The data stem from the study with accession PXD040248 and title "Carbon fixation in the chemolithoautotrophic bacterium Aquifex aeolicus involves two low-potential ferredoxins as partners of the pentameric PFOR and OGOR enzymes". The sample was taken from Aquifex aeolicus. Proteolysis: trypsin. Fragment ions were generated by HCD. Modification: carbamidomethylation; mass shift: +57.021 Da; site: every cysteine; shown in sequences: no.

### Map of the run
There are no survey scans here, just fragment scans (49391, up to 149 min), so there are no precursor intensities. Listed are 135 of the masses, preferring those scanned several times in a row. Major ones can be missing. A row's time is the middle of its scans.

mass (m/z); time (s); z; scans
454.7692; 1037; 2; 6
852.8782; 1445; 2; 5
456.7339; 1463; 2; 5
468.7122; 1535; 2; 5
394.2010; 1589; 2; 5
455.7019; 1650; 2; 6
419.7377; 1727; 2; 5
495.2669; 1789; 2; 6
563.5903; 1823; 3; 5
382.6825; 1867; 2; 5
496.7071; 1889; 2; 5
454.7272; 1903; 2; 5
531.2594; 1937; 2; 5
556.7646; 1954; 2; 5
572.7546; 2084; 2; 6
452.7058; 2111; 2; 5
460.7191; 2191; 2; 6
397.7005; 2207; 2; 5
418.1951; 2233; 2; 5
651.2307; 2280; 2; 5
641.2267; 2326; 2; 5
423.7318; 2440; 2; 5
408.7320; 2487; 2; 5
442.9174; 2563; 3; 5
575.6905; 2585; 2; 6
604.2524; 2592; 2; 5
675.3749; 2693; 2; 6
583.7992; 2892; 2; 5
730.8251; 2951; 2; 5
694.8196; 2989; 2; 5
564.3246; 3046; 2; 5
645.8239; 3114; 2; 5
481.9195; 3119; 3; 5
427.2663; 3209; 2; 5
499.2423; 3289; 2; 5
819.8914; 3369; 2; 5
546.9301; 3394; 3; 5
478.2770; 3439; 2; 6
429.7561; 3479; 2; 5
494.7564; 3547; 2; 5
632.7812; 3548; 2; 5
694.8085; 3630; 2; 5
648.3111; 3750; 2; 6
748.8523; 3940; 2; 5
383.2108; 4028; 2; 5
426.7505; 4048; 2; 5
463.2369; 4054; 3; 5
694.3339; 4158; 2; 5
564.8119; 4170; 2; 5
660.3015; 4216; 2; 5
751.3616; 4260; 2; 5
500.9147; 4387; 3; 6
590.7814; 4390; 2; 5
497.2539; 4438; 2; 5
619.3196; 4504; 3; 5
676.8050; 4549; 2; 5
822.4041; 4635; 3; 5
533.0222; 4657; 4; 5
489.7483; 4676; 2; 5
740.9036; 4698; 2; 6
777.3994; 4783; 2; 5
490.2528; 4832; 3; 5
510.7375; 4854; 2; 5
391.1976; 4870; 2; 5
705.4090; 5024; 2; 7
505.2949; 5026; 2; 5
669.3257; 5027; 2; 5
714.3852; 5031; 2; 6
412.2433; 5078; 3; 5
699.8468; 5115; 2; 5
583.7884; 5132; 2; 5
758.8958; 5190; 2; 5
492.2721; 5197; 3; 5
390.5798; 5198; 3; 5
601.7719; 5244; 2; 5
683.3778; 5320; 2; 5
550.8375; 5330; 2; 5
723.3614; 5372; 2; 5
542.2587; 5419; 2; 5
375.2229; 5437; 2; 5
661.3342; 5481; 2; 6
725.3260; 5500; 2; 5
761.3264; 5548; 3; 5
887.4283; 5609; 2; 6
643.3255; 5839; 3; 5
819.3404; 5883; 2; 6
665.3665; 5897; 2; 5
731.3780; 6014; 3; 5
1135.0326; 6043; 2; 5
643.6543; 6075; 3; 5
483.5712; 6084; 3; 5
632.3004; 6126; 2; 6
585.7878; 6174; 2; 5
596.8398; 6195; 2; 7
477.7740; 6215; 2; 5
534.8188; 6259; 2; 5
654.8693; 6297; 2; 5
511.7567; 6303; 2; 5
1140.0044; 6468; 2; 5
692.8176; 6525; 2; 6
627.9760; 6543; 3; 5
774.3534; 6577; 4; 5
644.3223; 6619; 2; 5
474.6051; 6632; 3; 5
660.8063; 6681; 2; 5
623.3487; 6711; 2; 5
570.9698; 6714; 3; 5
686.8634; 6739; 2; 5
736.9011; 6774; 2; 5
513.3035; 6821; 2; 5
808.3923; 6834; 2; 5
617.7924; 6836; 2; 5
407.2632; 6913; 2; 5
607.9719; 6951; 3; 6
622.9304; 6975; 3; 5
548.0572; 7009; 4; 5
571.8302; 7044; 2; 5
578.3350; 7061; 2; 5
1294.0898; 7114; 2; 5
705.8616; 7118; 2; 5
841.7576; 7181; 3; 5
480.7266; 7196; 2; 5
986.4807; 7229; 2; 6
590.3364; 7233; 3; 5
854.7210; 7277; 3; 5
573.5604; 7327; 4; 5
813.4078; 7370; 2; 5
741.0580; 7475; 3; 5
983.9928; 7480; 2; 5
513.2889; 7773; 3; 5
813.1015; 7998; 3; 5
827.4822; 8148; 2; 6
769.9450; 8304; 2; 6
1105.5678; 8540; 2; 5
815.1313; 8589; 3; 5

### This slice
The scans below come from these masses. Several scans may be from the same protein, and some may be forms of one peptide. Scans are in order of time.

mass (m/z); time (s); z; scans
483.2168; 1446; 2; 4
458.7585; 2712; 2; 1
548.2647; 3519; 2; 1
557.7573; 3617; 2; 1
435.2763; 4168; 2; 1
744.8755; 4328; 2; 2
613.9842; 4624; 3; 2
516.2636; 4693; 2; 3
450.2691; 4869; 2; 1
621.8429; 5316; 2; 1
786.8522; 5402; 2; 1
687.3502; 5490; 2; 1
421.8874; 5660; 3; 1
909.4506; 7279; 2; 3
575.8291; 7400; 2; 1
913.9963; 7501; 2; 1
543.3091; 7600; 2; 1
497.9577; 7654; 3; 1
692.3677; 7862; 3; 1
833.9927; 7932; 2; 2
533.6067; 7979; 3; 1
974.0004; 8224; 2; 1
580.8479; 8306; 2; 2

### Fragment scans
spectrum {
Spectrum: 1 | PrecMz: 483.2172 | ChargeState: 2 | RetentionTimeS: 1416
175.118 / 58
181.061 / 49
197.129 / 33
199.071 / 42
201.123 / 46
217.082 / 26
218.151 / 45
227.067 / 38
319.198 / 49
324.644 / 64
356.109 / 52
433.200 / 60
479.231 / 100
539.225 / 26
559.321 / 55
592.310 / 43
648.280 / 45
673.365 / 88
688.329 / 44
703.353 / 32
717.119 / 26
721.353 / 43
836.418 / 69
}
Fragment assignments: 201.123 is y(2)-NH3; 217.082 is a(2); 218.151 is y(2); 227.067 is b(2)-H2O; 319.198 is y(3); 356.109 is b(3)-H2O; 479.231 is y(4); 592.310 is y(5); 703.353 is y(6)-H2O; 721.353 is y(6)
Top candidate: EDELCTAK
Estimated probability: 99%
Source protein: Uncharacterized protein aq_1428 (aq_1428, O67421)

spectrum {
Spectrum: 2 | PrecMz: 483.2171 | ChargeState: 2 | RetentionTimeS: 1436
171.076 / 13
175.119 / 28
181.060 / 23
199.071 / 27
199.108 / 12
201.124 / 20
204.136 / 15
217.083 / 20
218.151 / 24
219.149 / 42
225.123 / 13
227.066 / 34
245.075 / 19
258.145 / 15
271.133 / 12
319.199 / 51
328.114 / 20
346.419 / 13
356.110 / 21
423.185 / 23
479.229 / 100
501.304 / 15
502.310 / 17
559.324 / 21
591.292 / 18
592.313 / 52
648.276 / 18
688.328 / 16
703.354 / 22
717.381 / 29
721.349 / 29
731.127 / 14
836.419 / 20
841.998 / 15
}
The same precursor as scan 1 and at about the same time. Shared peaks include that scan's y(2), y(3), y(4), y(5) and y(6).
Fragment assignments: 201.124 is y(2)-NH3; 217.083 is a(2); 218.151 is y(2); 227.066 is b(2)-H2O; 245.075 is b(2); 319.199 is y(3); 356.110 is b(3)-H2O; 479.229 is y(4); 592.313 is y(5); 721.349 is y(6)
Top candidate: EDELCTAK
Estimated probability: 99%
Source protein: Uncharacterized protein aq_1428 (aq_1428, O67421)

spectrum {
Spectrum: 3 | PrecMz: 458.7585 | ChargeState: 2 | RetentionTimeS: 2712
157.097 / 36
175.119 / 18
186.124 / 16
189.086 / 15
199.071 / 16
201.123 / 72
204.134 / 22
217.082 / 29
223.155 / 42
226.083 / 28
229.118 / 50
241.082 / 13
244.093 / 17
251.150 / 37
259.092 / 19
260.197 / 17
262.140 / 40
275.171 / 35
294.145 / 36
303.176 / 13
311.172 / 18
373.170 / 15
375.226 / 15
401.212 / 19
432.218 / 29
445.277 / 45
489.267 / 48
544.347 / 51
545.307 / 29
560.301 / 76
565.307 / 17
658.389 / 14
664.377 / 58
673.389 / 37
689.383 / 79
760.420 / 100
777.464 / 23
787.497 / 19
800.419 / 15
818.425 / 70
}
Fragment assignments: 157.097 is b(2); 186.124 is y(2)-H2O; 204.134 is y(2); 275.171 is y(3); 373.170 is b(4); 445.277 is y(5); 544.347 is y(6); 673.389 is y(7); 760.420 is y(8)
Top candidate: GVSEVGIAGK
Estimated probability: 99%
Source protein: Long-chain-fatty-acid CoA ligase (fadD, O67119)

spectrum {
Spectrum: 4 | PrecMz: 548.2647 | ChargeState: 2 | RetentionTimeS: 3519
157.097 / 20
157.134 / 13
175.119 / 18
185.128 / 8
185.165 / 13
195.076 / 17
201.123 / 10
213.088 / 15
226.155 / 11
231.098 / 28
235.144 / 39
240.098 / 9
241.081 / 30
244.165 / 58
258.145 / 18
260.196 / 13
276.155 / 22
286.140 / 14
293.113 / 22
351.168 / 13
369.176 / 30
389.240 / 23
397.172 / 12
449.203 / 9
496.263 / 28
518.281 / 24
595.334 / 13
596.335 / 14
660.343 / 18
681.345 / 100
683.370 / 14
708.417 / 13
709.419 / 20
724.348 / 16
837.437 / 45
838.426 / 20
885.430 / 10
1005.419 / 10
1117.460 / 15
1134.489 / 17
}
Fragment assignments: no assignments
Top candidate: no peptide assigned

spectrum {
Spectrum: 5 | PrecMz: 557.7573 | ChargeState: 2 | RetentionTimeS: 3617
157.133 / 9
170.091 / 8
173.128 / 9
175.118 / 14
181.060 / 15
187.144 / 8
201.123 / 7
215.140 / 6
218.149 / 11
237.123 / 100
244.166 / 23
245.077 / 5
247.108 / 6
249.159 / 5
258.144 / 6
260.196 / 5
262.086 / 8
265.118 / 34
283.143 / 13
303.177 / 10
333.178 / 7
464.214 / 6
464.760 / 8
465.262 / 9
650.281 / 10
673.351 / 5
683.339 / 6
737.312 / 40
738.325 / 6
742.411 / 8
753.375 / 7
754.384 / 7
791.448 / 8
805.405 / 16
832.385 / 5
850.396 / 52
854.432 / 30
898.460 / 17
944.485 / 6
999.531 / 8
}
Fragment assignments: 201.123 is y(2)-NH3; 218.149 is y(2); 237.123 is a(2); 247.108 is b(2)-H2O; 258.144 is internal LSG; 265.118 is b(2); 333.178 is y(3); 464.214 is y(4); 650.281 is y(6); 737.312 is y(7); 832.385 is y(8)-H2O; 850.396 is y(8)
Top candidate: TYLSGEMDAK
Estimated probability: 99%
Source protein: Peptide chain release factor 2 (prfB, O67695)

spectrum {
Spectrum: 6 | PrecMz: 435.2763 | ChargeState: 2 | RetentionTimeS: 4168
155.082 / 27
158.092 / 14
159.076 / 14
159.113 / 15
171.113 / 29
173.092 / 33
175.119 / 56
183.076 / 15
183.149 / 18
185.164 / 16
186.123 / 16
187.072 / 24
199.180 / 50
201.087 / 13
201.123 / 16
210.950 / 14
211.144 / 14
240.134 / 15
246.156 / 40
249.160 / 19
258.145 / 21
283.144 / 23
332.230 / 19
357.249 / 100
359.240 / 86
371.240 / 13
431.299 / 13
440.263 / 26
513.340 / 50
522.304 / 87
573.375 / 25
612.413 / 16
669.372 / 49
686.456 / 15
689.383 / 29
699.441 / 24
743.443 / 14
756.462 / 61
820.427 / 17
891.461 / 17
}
Fragment assignments: 171.113 is b(2); 240.134 is b(3)-H2O; 258.145 is b(3); 357.249 is y(3); 513.340 is y(5); 612.413 is y(6); 699.441 is y(7); 756.462 is y(8)
Top candidate: LGSVGVPIK
Estimated probability: 99%
Source protein: Long-chain-fatty-acid CoA ligase (fadD, O67119)

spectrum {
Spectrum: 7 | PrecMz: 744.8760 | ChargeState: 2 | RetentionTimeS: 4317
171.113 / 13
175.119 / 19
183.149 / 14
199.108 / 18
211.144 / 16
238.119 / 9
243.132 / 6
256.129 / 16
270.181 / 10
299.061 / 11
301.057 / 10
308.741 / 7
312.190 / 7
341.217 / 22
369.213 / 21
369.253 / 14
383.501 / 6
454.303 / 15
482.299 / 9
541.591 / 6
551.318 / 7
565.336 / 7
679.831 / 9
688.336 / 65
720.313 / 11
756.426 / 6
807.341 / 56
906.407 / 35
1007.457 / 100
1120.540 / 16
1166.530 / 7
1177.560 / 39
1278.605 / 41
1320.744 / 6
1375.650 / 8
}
Fragment assignments: 171.113 is internal GI; 175.119 is y(1); 183.149 is a(2); 199.108 is internal PT; 211.144 is b(2); 238.119 is internal PTG-H2O; 256.129 is internal PTG; 312.190 is b(3); 341.217 is a(4); 369.213 is b(4); 454.303 is a(5); 482.299 is b(5); 565.336 is b(6)-H2O; 688.336 is y(12)(2+); 720.313 is y(5); 807.341 is y(6); 906.407 is y(7); 1007.457 is y(8); 1120.540 is y(9); 1177.560 is y(10); 1278.605 is y(11); 1375.650 is y(12)
Top candidate: IPTGITVSCQQER
Estimated probability: 99%
Source protein: Peptide chain release factor 2 (prfB, O67695)

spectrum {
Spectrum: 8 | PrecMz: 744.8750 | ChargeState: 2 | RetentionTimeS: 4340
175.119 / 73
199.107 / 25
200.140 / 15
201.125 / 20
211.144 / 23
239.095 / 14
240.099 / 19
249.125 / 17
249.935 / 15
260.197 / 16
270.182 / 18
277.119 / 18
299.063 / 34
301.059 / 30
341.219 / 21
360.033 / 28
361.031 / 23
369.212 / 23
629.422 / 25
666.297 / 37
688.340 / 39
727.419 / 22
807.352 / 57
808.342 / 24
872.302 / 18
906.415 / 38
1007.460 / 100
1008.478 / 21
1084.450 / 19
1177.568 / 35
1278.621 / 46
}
The same precursor as scan 7 and at about the same time. Shared peaks include that scan's b(4), y(1), y(6), y(7), y(8), y(10), y(11) and y(12)(2+).
Fragment assignments: 175.119 is y(1); 199.107 is internal PT; 201.125 is internal TV; 211.144 is b(2); 341.219 is a(4); 369.212 is b(4); 688.340 is y(12)(2+); 807.352 is y(6); 906.415 is y(7); 1007.460 is y(8); 1177.568 is y(10); 1278.621 is y(11)
Top candidate: IPTGITVSCQQER
Estimated probability: 99%
Source protein: Peptide chain release factor 2 (prfB, O67695)

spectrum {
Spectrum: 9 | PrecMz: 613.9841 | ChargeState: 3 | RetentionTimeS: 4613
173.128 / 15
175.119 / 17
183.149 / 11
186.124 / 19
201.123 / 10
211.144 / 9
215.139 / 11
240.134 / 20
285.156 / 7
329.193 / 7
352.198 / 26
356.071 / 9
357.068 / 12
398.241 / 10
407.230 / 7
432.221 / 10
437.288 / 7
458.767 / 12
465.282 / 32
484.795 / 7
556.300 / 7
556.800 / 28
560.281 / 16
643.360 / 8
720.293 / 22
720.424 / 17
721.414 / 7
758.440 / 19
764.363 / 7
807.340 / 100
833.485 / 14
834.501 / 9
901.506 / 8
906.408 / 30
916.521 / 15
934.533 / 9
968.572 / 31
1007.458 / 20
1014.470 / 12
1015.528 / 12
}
Compared with scan 7, the neutral mass is about 351.19 Da heavier. Recurring here: that scan's y(1), y(6), y(7) and y(8). Moved by the same mass: scan 7's b(5) to 833.485 (b(8) here).
Fragment assignments: 173.128 is internal TV-CO; 175.119 is y(1); 183.149 is internal IP-CO; 201.123 is internal TV; 211.144 is internal IP; 215.139 is b(2); 352.198 is b(3); 432.221 is y(3); 437.288 is a(4); 458.767 is b(9)-H2O(2+); 465.282 is b(4); 560.281 is y(4); 807.340 is y(6); 833.485 is b(8); 906.408 is y(7); 916.521 is b(9)-H2O; 934.533 is b(9); 1007.458 is y(8)
Top candidate: ITHIPTGITVSCQQER
Estimated probability: 99%
Source protein: Peptide chain release factor 2 (prfB, O67695)

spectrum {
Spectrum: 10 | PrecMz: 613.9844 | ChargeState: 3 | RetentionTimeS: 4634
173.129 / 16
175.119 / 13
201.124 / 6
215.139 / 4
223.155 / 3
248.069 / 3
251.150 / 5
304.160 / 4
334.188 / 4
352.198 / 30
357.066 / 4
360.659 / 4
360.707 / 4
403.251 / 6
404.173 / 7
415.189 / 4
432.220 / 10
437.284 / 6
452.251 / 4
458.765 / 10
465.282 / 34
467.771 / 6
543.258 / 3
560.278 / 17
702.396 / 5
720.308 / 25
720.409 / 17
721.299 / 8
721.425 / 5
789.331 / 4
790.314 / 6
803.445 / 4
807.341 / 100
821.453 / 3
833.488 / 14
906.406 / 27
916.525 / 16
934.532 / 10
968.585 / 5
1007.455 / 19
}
Same precursor as scan 9 and at about the same time. The peaks in common include that scan's b(8), b(9), y(1), y(3), y(4), y(6), y(7) and y(8).
Fragment assignments: 173.129 is internal TV-CO; 175.119 is y(1); 201.124 is internal TV; 215.139 is b(2); 223.155 is internal HI-CO; 248.069 is internal SC; 251.150 is internal HI; 304.160 is y(2); 334.188 is b(3)-H2O; 352.198 is b(3); 360.659 is y(5)(2+); 360.707 is b(7)(2+); 404.173 is y(6)(2+); 415.189 is y(3)-NH3; 432.220 is y(3); 437.284 is a(4); 458.765 is b(9)-H2O(2+); 465.282 is b(4); 467.771 is b(9)(2+); 560.278 is y(4); 702.396 is b(7)-H2O; 720.308 is y(5); 720.409 is b(7); 789.331 is y(6)-H2O; 790.314 is y(6)-NH3; 807.341 is y(6); 833.488 is b(8); 906.406 is y(7); 916.525 is b(9)-H2O; 934.532 is b(9); 1007.455 is y(8)
Top candidate: ITHIPTGITVSCQQER
Estimated probability: 99%
Source protein: Peptide chain release factor 2 (prfB, O67695)

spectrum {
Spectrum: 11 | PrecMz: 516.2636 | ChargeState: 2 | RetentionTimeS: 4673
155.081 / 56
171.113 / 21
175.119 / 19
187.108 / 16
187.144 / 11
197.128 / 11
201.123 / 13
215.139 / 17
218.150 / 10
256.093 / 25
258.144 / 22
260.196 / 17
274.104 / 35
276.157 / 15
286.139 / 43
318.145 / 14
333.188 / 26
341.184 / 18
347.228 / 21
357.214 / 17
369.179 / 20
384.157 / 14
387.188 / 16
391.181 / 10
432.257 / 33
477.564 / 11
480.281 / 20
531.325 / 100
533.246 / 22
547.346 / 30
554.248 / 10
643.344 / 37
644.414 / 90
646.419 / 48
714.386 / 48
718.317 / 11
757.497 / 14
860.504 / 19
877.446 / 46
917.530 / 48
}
Fragment assignments: 155.081 is b(2); 260.196 is y(2); 318.145 is b(3); 384.157 is internal YGY; 480.281 is y(4); 643.344 is y(5); 714.386 is y(6); 877.446 is y(7)
Top candidate: GPYAYGYLK
Estimated probability: 99%
Source protein: Peptide chain release factor 2 (prfB, O67695)

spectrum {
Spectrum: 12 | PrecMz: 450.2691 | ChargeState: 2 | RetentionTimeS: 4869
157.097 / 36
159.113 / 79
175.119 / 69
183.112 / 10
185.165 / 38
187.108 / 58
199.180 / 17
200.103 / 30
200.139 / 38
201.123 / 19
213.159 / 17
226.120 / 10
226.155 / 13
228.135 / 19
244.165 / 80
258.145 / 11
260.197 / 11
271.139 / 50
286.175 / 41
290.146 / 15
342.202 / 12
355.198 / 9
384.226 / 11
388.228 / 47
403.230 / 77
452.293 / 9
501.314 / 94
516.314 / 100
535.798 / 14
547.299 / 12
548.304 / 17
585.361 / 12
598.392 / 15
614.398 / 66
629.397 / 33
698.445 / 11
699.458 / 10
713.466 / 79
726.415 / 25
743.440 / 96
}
Fragment assignments: 157.097 is b(2); 175.119 is y(1); 271.139 is b(3); 290.146 is y(2); 342.202 is internal IID; 384.226 is b(4); 403.230 is y(3); 516.314 is y(4); 629.397 is y(5); 726.415 is y(6)-NH3; 743.440 is y(6)
Top candidate: GVNLIIDR
Estimated probability: 99%
Source protein: FAD/NAD(P)-binding domain-containing protein (aq_788, O66978)

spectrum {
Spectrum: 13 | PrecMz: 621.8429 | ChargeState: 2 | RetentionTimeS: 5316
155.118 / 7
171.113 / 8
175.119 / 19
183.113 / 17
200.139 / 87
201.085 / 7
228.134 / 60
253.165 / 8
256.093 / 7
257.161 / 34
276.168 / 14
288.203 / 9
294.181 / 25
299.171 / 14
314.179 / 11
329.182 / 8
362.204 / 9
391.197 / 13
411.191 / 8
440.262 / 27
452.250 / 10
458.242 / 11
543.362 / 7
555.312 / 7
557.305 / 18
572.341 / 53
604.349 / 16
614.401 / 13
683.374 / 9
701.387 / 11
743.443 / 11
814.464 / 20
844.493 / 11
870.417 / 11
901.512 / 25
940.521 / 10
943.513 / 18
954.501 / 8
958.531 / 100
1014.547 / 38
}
Fragment assignments: 175.119 is y(1); 228.134 is internal GGI; 288.203 is y(2); 329.182 is internal IGGT; 543.362 is y(5); 614.401 is y(6); 743.443 is y(7); 844.493 is y(8); 901.512 is y(9); 940.521 is y(10)-H2O; 958.531 is y(10)
Top candidate: GGGIGGTEAAIALR
Estimated probability: 99%
Source protein: FAD/NAD(P)-binding domain-containing protein (aq_788, O66978)

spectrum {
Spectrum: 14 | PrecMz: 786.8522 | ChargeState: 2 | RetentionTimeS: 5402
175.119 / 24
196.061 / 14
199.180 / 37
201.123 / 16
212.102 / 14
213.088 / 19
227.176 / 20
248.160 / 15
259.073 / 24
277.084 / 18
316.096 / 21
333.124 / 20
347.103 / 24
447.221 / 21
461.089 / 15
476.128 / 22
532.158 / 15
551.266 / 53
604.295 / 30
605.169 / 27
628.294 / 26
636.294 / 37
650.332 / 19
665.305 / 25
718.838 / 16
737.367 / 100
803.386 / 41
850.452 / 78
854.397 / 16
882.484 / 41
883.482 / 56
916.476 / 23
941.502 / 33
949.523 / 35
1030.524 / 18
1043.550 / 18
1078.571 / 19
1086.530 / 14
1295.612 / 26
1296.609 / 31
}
Fragment assignments: no assignments
Top candidate: unidentified

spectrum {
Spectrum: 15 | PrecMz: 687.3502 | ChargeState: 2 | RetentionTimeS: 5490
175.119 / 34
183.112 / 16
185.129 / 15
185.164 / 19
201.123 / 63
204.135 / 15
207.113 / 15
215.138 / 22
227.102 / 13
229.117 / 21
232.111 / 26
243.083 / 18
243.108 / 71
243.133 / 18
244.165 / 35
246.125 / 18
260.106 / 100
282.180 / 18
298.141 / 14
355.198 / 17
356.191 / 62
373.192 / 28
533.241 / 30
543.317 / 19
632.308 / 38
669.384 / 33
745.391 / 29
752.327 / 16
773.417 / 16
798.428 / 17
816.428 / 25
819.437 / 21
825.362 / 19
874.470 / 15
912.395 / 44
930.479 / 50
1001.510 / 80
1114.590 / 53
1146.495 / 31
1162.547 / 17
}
Fragment assignments: 185.129 is internal IA; 227.102 is internal EP; 232.111 is a(2); 244.165 is y(2); 260.106 is b(2); 355.198 is y(3)-H2O; 373.192 is b(3); 533.241 is y(4); 632.308 is y(5); 745.391 is y(6); 798.428 is y(7)-H2O; 816.428 is y(7); 930.479 is y(8); 1001.510 is b(9); 1114.590 is y(10)
Top candidate: VCIANAIVCEPK
Estimated probability: 99%
Source protein: ABC transporter (abcT9, O67913)

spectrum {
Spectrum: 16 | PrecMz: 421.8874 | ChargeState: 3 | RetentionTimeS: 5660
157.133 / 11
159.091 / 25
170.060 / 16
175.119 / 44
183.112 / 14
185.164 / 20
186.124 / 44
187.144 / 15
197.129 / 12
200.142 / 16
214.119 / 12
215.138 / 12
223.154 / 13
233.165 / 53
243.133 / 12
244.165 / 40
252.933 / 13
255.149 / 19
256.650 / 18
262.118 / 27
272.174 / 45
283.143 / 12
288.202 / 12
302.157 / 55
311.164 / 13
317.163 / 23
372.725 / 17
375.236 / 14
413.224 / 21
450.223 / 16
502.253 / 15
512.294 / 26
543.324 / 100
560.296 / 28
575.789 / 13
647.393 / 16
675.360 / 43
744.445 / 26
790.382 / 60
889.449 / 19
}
Fragment assignments: 175.119 is y(1); 233.165 is a(2); 256.650 is y(4)(2+); 375.236 is y(3); 502.253 is y(8)(2+); 512.294 is y(4); 575.789 is y(9)(2+); 675.360 is y(5); 790.382 is y(6); 889.449 is y(7)
Top candidate: LFNVDYHLSR
Estimated probability: 99%
Source protein: FAD/NAD(P)-binding domain-containing protein (aq_788, O66978)

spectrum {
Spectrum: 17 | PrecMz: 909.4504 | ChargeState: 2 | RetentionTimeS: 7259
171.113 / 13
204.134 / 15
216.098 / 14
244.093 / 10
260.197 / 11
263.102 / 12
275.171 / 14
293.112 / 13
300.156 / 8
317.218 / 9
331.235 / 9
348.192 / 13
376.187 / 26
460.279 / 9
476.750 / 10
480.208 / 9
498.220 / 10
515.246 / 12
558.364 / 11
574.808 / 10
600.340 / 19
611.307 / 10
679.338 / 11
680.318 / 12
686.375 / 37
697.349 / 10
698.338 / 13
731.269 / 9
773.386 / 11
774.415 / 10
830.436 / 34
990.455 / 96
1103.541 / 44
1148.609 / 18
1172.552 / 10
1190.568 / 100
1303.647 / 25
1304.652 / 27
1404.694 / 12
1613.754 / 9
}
Fragment assignments: 171.113 is b(2); 216.098 is internal NT; 244.093 is internal EN; 260.197 is y(2); 300.156 is b(3); 331.235 is y(3); 460.279 is y(4); 498.220 is b(5)-NH3; 515.246 is b(5); 611.307 is b(6)-NH3; 686.375 is y(6); 697.349 is b(7)-H2O; 698.338 is b(7)-NH3; 830.436 is y(8); 990.455 is y(9); 1103.541 is y(10); 1172.552 is y(11)-H2O; 1190.568 is y(11); 1303.647 is y(12); 1304.652 is y(12) M+1; 1404.694 is y(13)
Top candidate: GLENTLSICGSPEEALK
Estimated probability: 99%
Source protein: FAD/NAD(P)-binding domain-containing protein (aq_788, O66978)

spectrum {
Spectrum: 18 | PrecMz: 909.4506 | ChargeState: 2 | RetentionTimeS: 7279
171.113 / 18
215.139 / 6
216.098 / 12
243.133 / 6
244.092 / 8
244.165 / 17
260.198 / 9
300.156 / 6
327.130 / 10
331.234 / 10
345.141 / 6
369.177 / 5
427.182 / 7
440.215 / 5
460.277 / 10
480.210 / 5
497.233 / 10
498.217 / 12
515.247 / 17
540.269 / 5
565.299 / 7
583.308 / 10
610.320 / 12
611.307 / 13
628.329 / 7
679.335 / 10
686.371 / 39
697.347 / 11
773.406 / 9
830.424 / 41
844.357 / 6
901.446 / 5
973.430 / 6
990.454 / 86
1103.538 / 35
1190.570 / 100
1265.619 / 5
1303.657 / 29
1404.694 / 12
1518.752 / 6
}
Same precursor as scan 17 and at about the same time. The peaks in common include scan 17's y(4), y(6), y(8), y(9), y(10), y(11), y(12) and y(13).
Fragment assignments: 171.113 is b(2); 215.139 is internal TL; 216.098 is internal NT; 243.133 is internal LE; 244.092 is internal EN; 260.198 is y(2); 300.156 is b(3); 327.130 is internal ENT-H2O; 331.234 is y(3); 345.141 is internal ENT; 427.182 is internal PEEA; 460.277 is y(4); 497.233 is b(5)-H2O; 498.217 is b(5)-NH3; 515.247 is b(5); 540.269 is internal PEEAL; 610.320 is b(6)-H2O; 611.307 is b(6)-NH3; 628.329 is b(6); 686.371 is y(6); 697.347 is b(7)-H2O; 773.406 is y(7); 830.424 is y(8); 973.430 is y(9)-NH3; 990.454 is y(9); 1103.538 is y(10); 1190.570 is y(11); 1303.657 is y(12); 1404.694 is y(13); 1518.752 is y(14)
Top candidate: GLENTLSICGSPEEALK
Estimated probability: 99%
Source protein: FAD/NAD(P)-binding domain-containing protein (aq_788, O66978)

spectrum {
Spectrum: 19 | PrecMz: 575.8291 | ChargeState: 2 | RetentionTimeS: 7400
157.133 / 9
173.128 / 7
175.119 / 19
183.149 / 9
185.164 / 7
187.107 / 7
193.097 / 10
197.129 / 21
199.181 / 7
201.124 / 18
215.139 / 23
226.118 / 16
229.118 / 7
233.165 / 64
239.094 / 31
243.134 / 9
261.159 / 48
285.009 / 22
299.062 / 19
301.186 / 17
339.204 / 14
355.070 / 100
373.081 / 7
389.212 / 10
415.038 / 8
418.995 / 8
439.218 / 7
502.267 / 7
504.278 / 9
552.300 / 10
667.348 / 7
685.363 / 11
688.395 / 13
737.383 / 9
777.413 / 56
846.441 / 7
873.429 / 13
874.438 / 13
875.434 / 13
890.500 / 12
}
Fragment assignments: 233.165 is a(2); 261.159 is b(2); 339.204 is internal LPQ; 389.212 is y(6)(2+); 439.218 is y(3); 502.267 is internal PQIY; 552.300 is y(4); 777.413 is y(6); 890.500 is y(7)
Top candidate: FLLPQIYEK
Estimated probability: 95%
Source protein: Long-chain-fatty-acid CoA ligase (fadD, O67119)

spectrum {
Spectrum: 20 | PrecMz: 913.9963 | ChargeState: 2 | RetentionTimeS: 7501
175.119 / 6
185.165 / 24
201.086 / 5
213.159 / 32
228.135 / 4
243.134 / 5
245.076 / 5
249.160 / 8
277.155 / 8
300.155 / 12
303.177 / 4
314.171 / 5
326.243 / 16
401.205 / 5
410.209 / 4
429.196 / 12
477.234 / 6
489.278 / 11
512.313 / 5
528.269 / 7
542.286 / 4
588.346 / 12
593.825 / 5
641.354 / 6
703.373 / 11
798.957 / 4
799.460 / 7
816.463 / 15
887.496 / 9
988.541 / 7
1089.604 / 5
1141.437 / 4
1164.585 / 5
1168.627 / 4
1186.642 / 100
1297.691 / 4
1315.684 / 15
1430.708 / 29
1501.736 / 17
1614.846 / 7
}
Fragment assignments: 175.119 is y(1); 185.165 is a(2); 213.159 is b(2); 228.135 is internal VQ; 245.076 is internal DE; 300.155 is internal LAD; 303.177 is y(2); 326.243 is b(3); 401.205 is internal TALD; 429.196 is internal LADE; 489.278 is y(4); 512.313 is b(5); 588.346 is y(5); 593.825 is y(11)(2+); 641.354 is b(6); 703.373 is y(6); 816.463 is y(7); 887.496 is y(8); 988.541 is y(9); 1168.627 is y(11)-H2O; 1186.642 is y(11); 1315.684 is y(12); 1430.708 is y(13); 1501.736 is y(14); 1614.846 is y(15)
Top candidate: LVLADEPTTALDVSVQR
Estimated probability: 99%
Source protein: ABC transporter (abcT9, O67913)

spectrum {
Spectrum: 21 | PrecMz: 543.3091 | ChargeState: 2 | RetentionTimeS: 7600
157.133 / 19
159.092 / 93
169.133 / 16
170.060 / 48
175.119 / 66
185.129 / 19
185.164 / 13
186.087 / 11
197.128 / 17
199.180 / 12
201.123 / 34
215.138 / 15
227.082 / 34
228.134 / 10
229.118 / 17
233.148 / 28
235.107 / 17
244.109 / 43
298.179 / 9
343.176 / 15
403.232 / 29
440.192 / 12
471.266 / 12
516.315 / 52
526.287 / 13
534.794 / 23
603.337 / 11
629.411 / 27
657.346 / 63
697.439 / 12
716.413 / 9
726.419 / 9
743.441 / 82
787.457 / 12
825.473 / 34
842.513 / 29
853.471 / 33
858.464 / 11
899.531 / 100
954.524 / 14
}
Relative to scan 12, the neutral mass is about 186.08 Da heavier. The peaks in common include scan 12's y(1), y(3), y(4) and y(6). Shifted by that mass: scan 12's b(2) to 343.176 (b(3) here).
Fragment assignments: 159.092 is immonium W; 175.119 is y(1); 201.123 is internal ID-CO; 228.134 is internal NL; 229.118 is internal ID; 244.109 is b(2); 343.176 is b(3); 403.232 is y(3); 440.192 is b(4)-NH3; 516.315 is y(4); 534.794 is precursor-NH3(2+); 726.419 is y(6)-NH3; 743.441 is y(6); 842.513 is y(7); 899.531 is y(8)
Top candidate: WGVNLIIDR
Estimated probability: 99%
Source protein: FAD/NAD(P)-binding domain-containing protein (aq_788, O66978)

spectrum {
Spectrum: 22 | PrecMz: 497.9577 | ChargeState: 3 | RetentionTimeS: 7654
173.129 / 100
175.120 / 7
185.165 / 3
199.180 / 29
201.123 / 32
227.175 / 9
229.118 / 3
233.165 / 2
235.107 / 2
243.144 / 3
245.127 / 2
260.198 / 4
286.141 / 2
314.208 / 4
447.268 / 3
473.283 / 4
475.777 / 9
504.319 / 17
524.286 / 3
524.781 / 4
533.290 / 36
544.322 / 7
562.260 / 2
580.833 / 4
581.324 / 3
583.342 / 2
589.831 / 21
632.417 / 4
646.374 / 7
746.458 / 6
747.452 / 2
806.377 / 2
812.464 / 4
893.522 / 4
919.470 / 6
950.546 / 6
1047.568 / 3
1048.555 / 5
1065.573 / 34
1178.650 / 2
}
Fragment assignments: 173.129 is a(2); 199.180 is internal LL-CO; 201.123 is b(2); 227.175 is internal LL; 229.118 is internal LN(+0.98); 243.144 is internal NK; 245.127 is internal PF; 260.198 is y(2); 286.141 is internal LN(+0.98)G; 314.208 is b(3); 447.268 is y(7)(2+); 475.777 is y(8)(2+); 504.319 is y(4); 524.781 is y(9)-NH3(2+); 533.290 is y(9)(2+); 581.324 is b(6)-H2O; 589.831 is y(10)(2+); 632.417 is y(5); 646.374 is y(11)(2+); 746.458 is y(6); 893.522 is y(7); 950.546 is y(8); 1048.555 is y(9)-NH3; 1065.573 is y(9); 1178.650 is y(10)
Top candidate: SLLLN(+0.98)GFNKPFLK
Estimated probability: 99%
Source protein: SPOR domain-containing protein (aq_1896, O67735)

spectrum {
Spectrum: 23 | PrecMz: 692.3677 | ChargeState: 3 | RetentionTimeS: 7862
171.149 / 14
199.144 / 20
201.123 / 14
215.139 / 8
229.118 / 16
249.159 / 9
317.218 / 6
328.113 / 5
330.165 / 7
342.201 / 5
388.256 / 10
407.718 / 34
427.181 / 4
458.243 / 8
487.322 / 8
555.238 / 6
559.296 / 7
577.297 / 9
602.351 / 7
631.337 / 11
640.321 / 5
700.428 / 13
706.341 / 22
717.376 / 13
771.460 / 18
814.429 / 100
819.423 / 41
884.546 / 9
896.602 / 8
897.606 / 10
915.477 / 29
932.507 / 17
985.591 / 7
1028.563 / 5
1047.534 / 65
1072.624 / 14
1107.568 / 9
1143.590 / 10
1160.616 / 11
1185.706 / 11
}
Fragment assignments: 201.123 is internal EV-CO; 215.139 is internal IT; 229.118 is internal EV; 317.218 is y(3); 328.113 is internal PDD; 330.165 is internal DIT; 342.201 is internal VEL; 388.256 is y(4); 407.718 is y(8)(2+); 427.181 is internal PDDV; 458.243 is y(9)(2+); 487.322 is y(5); 555.238 is internal PDDVAG; 577.297 is b(5); 602.351 is y(6); 631.337 is b(11)(2+); 706.341 is b(6); 717.376 is y(7); 814.429 is y(8); 819.423 is b(7); 915.477 is y(9); 932.507 is b(8); 1028.563 is y(10); 1047.534 is b(9); 1143.590 is y(11); 1160.616 is b(10)
Top candidate: KGYEVELIDITPDDVAGIK
Estimated probability: 99%
Source protein: Peptide chain release factor 2 (prfB, O67695)
Probable second peptide in the scan: VVLSTIAPTELLK, 2+, precursor 692.43. Ions: 199.144 is b(2); 771.460 is y(7); 884.546 is y(8); 985.591 is y(9); 1072.624 is y(10); 1185.706 is y(11)

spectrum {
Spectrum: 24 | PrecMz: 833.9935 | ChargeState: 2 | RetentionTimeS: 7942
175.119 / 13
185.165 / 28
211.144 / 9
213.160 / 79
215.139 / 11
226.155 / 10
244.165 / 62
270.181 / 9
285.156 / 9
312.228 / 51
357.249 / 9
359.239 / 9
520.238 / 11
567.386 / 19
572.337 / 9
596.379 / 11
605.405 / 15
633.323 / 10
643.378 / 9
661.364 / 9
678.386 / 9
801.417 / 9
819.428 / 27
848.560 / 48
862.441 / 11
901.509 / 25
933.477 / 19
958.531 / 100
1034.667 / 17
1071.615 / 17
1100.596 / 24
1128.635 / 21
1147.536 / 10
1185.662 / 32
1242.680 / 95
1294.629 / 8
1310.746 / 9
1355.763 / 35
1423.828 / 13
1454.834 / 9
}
Compared with scan 13, the neutral mass is about 424.30 Da heavier. Shared peaks include scan 13's y(1), y(9) and y(10).
Fragment assignments: 175.119 is y(1); 185.165 is a(2); 213.160 is b(2); 270.181 is internal VLG; 285.156 is internal LGGG; 312.228 is b(3); 359.239 is y(3); 596.379 is b(7); 678.386 is y(15)(2+); 901.509 is y(9); 958.531 is y(10); 1071.615 is y(11); 1128.635 is y(12); 1185.662 is y(13); 1242.680 is y(14); 1355.763 is y(15); 1454.834 is y(16)
Top candidate: VLVLGGGIGGTEAAIALR
Estimated probability: 99%
Source protein: FAD/NAD(P)-binding domain-containing protein (aq_788, O66978)
Probable second peptide in the scan: KFEDISVPLAPLLPK, 2+, precursor 833.99. Ions: 244.165 is y(2); 357.249 is y(3); 520.238 is b(4); 567.386 is y(5); 633.323 is b(5); 819.428 is b(7); 848.560 is y(8); 1100.596 is b(10); 1423.828 is b(13)

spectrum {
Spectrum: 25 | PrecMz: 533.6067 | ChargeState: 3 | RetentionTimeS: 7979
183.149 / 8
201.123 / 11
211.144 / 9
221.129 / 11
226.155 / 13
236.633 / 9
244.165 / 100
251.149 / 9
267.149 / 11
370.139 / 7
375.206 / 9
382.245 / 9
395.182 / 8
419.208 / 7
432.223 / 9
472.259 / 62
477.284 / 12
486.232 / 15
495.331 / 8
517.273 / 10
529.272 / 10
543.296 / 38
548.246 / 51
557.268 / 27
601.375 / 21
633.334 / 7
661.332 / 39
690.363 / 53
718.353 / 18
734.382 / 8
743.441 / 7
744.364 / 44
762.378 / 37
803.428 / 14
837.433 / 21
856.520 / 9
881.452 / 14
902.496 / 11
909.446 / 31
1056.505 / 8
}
Fragment assignments: 226.155 is y(2)-H2O; 236.633 is y(4)(2+); 244.165 is y(2); 375.206 is y(3); 419.208 is b(3); 472.259 is y(4); 543.296 is y(5); 548.246 is b(4); 633.334 is a(5); 661.332 is b(5); 690.363 is y(6); 734.382 is a(6); 744.364 is b(6)-H2O; 762.378 is b(6); 837.433 is y(7); 881.452 is a(7); 909.446 is b(7); 1056.505 is b(8)
Top candidate: DRFELTFFAPMPK
Estimated probability: 99%
Source protein: FAD/NAD(P)-binding domain-containing protein (aq_788, O66978)

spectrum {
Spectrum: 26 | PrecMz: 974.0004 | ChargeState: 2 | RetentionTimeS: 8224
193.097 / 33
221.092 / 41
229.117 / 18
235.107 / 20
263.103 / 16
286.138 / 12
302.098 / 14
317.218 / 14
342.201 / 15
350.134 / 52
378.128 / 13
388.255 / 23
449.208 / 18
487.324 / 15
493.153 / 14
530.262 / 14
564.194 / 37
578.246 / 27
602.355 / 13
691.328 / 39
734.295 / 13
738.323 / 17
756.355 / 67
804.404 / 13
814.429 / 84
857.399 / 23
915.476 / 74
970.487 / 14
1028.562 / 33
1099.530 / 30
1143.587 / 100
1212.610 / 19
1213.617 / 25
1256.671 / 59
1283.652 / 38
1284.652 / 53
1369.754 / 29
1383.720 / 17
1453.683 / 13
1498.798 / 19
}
Relative to scan 23, this peptide measures about 128.10 Da lighter. Recurring here: scan 23's y(3), y(4), y(5), y(6), y(8), y(9), y(10) and y(11). Shifted by that mass: that scan's b(6) to 578.246 (b(5) here), b(7) to 691.328 (b(6) here).
Fragment assignments: 193.097 is a(2); 221.092 is b(2); 229.117 is internal EV; 286.138 is internal DVA; 317.218 is y(3); 342.201 is internal VEL; 350.134 is b(3); 388.255 is y(4); 487.324 is y(5); 578.246 is b(5); 602.355 is y(6); 691.328 is b(6); 814.429 is y(8); 915.476 is y(9); 1028.562 is y(10); 1143.587 is y(11); 1212.610 is b(11)-H2O; 1213.617 is b(11)-H2O M+1; 1256.671 is y(12); 1369.754 is y(13); 1498.798 is y(14)
Top candidate: GYEVELIDITPDDVAGIK
Estimated probability: 99%
Source protein: Peptide chain release factor 2 (prfB, O67695)

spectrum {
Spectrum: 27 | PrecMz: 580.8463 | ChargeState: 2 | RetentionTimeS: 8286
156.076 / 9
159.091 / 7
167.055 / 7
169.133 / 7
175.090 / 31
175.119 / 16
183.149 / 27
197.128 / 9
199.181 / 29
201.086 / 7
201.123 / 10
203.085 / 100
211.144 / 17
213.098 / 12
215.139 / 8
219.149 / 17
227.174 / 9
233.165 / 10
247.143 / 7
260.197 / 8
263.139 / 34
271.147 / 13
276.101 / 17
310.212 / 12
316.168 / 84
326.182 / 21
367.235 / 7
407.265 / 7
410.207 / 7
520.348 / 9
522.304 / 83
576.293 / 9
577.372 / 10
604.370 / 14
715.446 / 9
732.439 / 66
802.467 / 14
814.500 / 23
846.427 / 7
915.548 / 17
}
Fragment assignments: 156.076 is y(1); 169.133 is internal PV-CO; 175.090 is a(2); 183.149 is internal IP-CO; 197.128 is internal PV; 199.181 is internal LI-CO; 203.085 is b(2); 211.144 is internal IP; 213.098 is y(2); 227.174 is internal LI; 310.212 is internal IPV; 316.168 is b(3); 326.182 is y(3); 367.235 is internal PVLG; 407.265 is internal PIPV; 520.348 is internal PIPVL; 522.304 is y(5); 577.372 is internal PIPVLG; 732.439 is y(7)
Top candidate: AMLIPIPVLGH
Estimated probability: 99%
Source protein: FAD/NAD(P)-binding domain-containing protein (aq_788, O66978)

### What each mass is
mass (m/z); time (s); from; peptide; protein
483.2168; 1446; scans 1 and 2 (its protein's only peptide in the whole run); EDELCTAK; aq_1428 (rests on one peptide)
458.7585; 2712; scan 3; GVSEVGIAGK; fadD
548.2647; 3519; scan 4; unlabelled; -
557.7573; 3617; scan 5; TYLSGEMDAK; prfB
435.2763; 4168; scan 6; LGSVGVPIK; fadD
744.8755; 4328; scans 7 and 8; IPTGITVSCQQER; prfB
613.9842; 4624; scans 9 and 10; ITHIPTGITVSCQQER; prfB
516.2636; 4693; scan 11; GPYAYGYLK; prfB
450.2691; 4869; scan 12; GVNLIIDR; FAD/NAD(P)-binding domain-containing protein (O66978)
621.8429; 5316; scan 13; GGGIGGTEAAIALR; FAD/NAD(P)-binding domain-containing protein (O66978)
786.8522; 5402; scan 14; unlabelled; -
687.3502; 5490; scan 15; VCIANAIVCEPK; abcT9
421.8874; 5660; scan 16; LFNVDYHLSR; FAD/NAD(P)-binding domain-containing protein (O66978)
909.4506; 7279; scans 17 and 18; GLENTLSICGSPEEALK; FAD/NAD(P)-binding domain-containing protein (O66978)
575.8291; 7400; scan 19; FLLPQIYEK; fadD
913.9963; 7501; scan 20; LVLADEPTTALDVSVQR; abcT9
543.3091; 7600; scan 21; WGVNLIIDR; FAD/NAD(P)-binding domain-containing protein (O66978)
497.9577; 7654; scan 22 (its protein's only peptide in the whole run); SLLLN(+0.98)GFNKPFLK; SPOR domain-containing protein (O67735) (rests on one peptide)
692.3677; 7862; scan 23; KGYEVELIDITPDDVAGIK; prfB
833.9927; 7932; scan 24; VLVLGGGIGGTEAAIALR; FAD/NAD(P)-binding domain-containing protein (O66978)
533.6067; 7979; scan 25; DRFELTFFAPMPK; FAD/NAD(P)-binding domain-containing protein (O66978)
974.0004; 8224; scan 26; GYEVELIDITPDDVAGIK; prfB
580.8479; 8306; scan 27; AMLIPIPVLGH; FAD/NAD(P)-binding domain-containing protein (O66978)

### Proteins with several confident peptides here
- Scans 3, 6 and 19: 3 peptides of Long-chain-fatty-acid CoA ligase (fadD, O67119). These scans cover residues 164-173, 329-337 and 498-506 of its 823 residues.
- Scans 5, 7, 8, 9, 10, 11, 23 and 26: 6 peptides of Peptide chain release factor 2 (prfB, O67695). These scans cover residues 115-124, 157-175, 183-191 and 261-276 of its 373 residues.
- Scans 12, 13, 16, 17, 18, 21, 24, 25 and 27: 8 peptides of FAD/NAD(P)-binding domain-containing protein (aq_788, O66978). These scans cover residues 4-21, 66-74, 112-128, 167-176, 181-193 and 357-367 of its 389 residues.
- Scans 15 and 20: 2 peptides of ABC transporter (abcT9, O67913). These scans cover residues 157-185 of its 251 residues.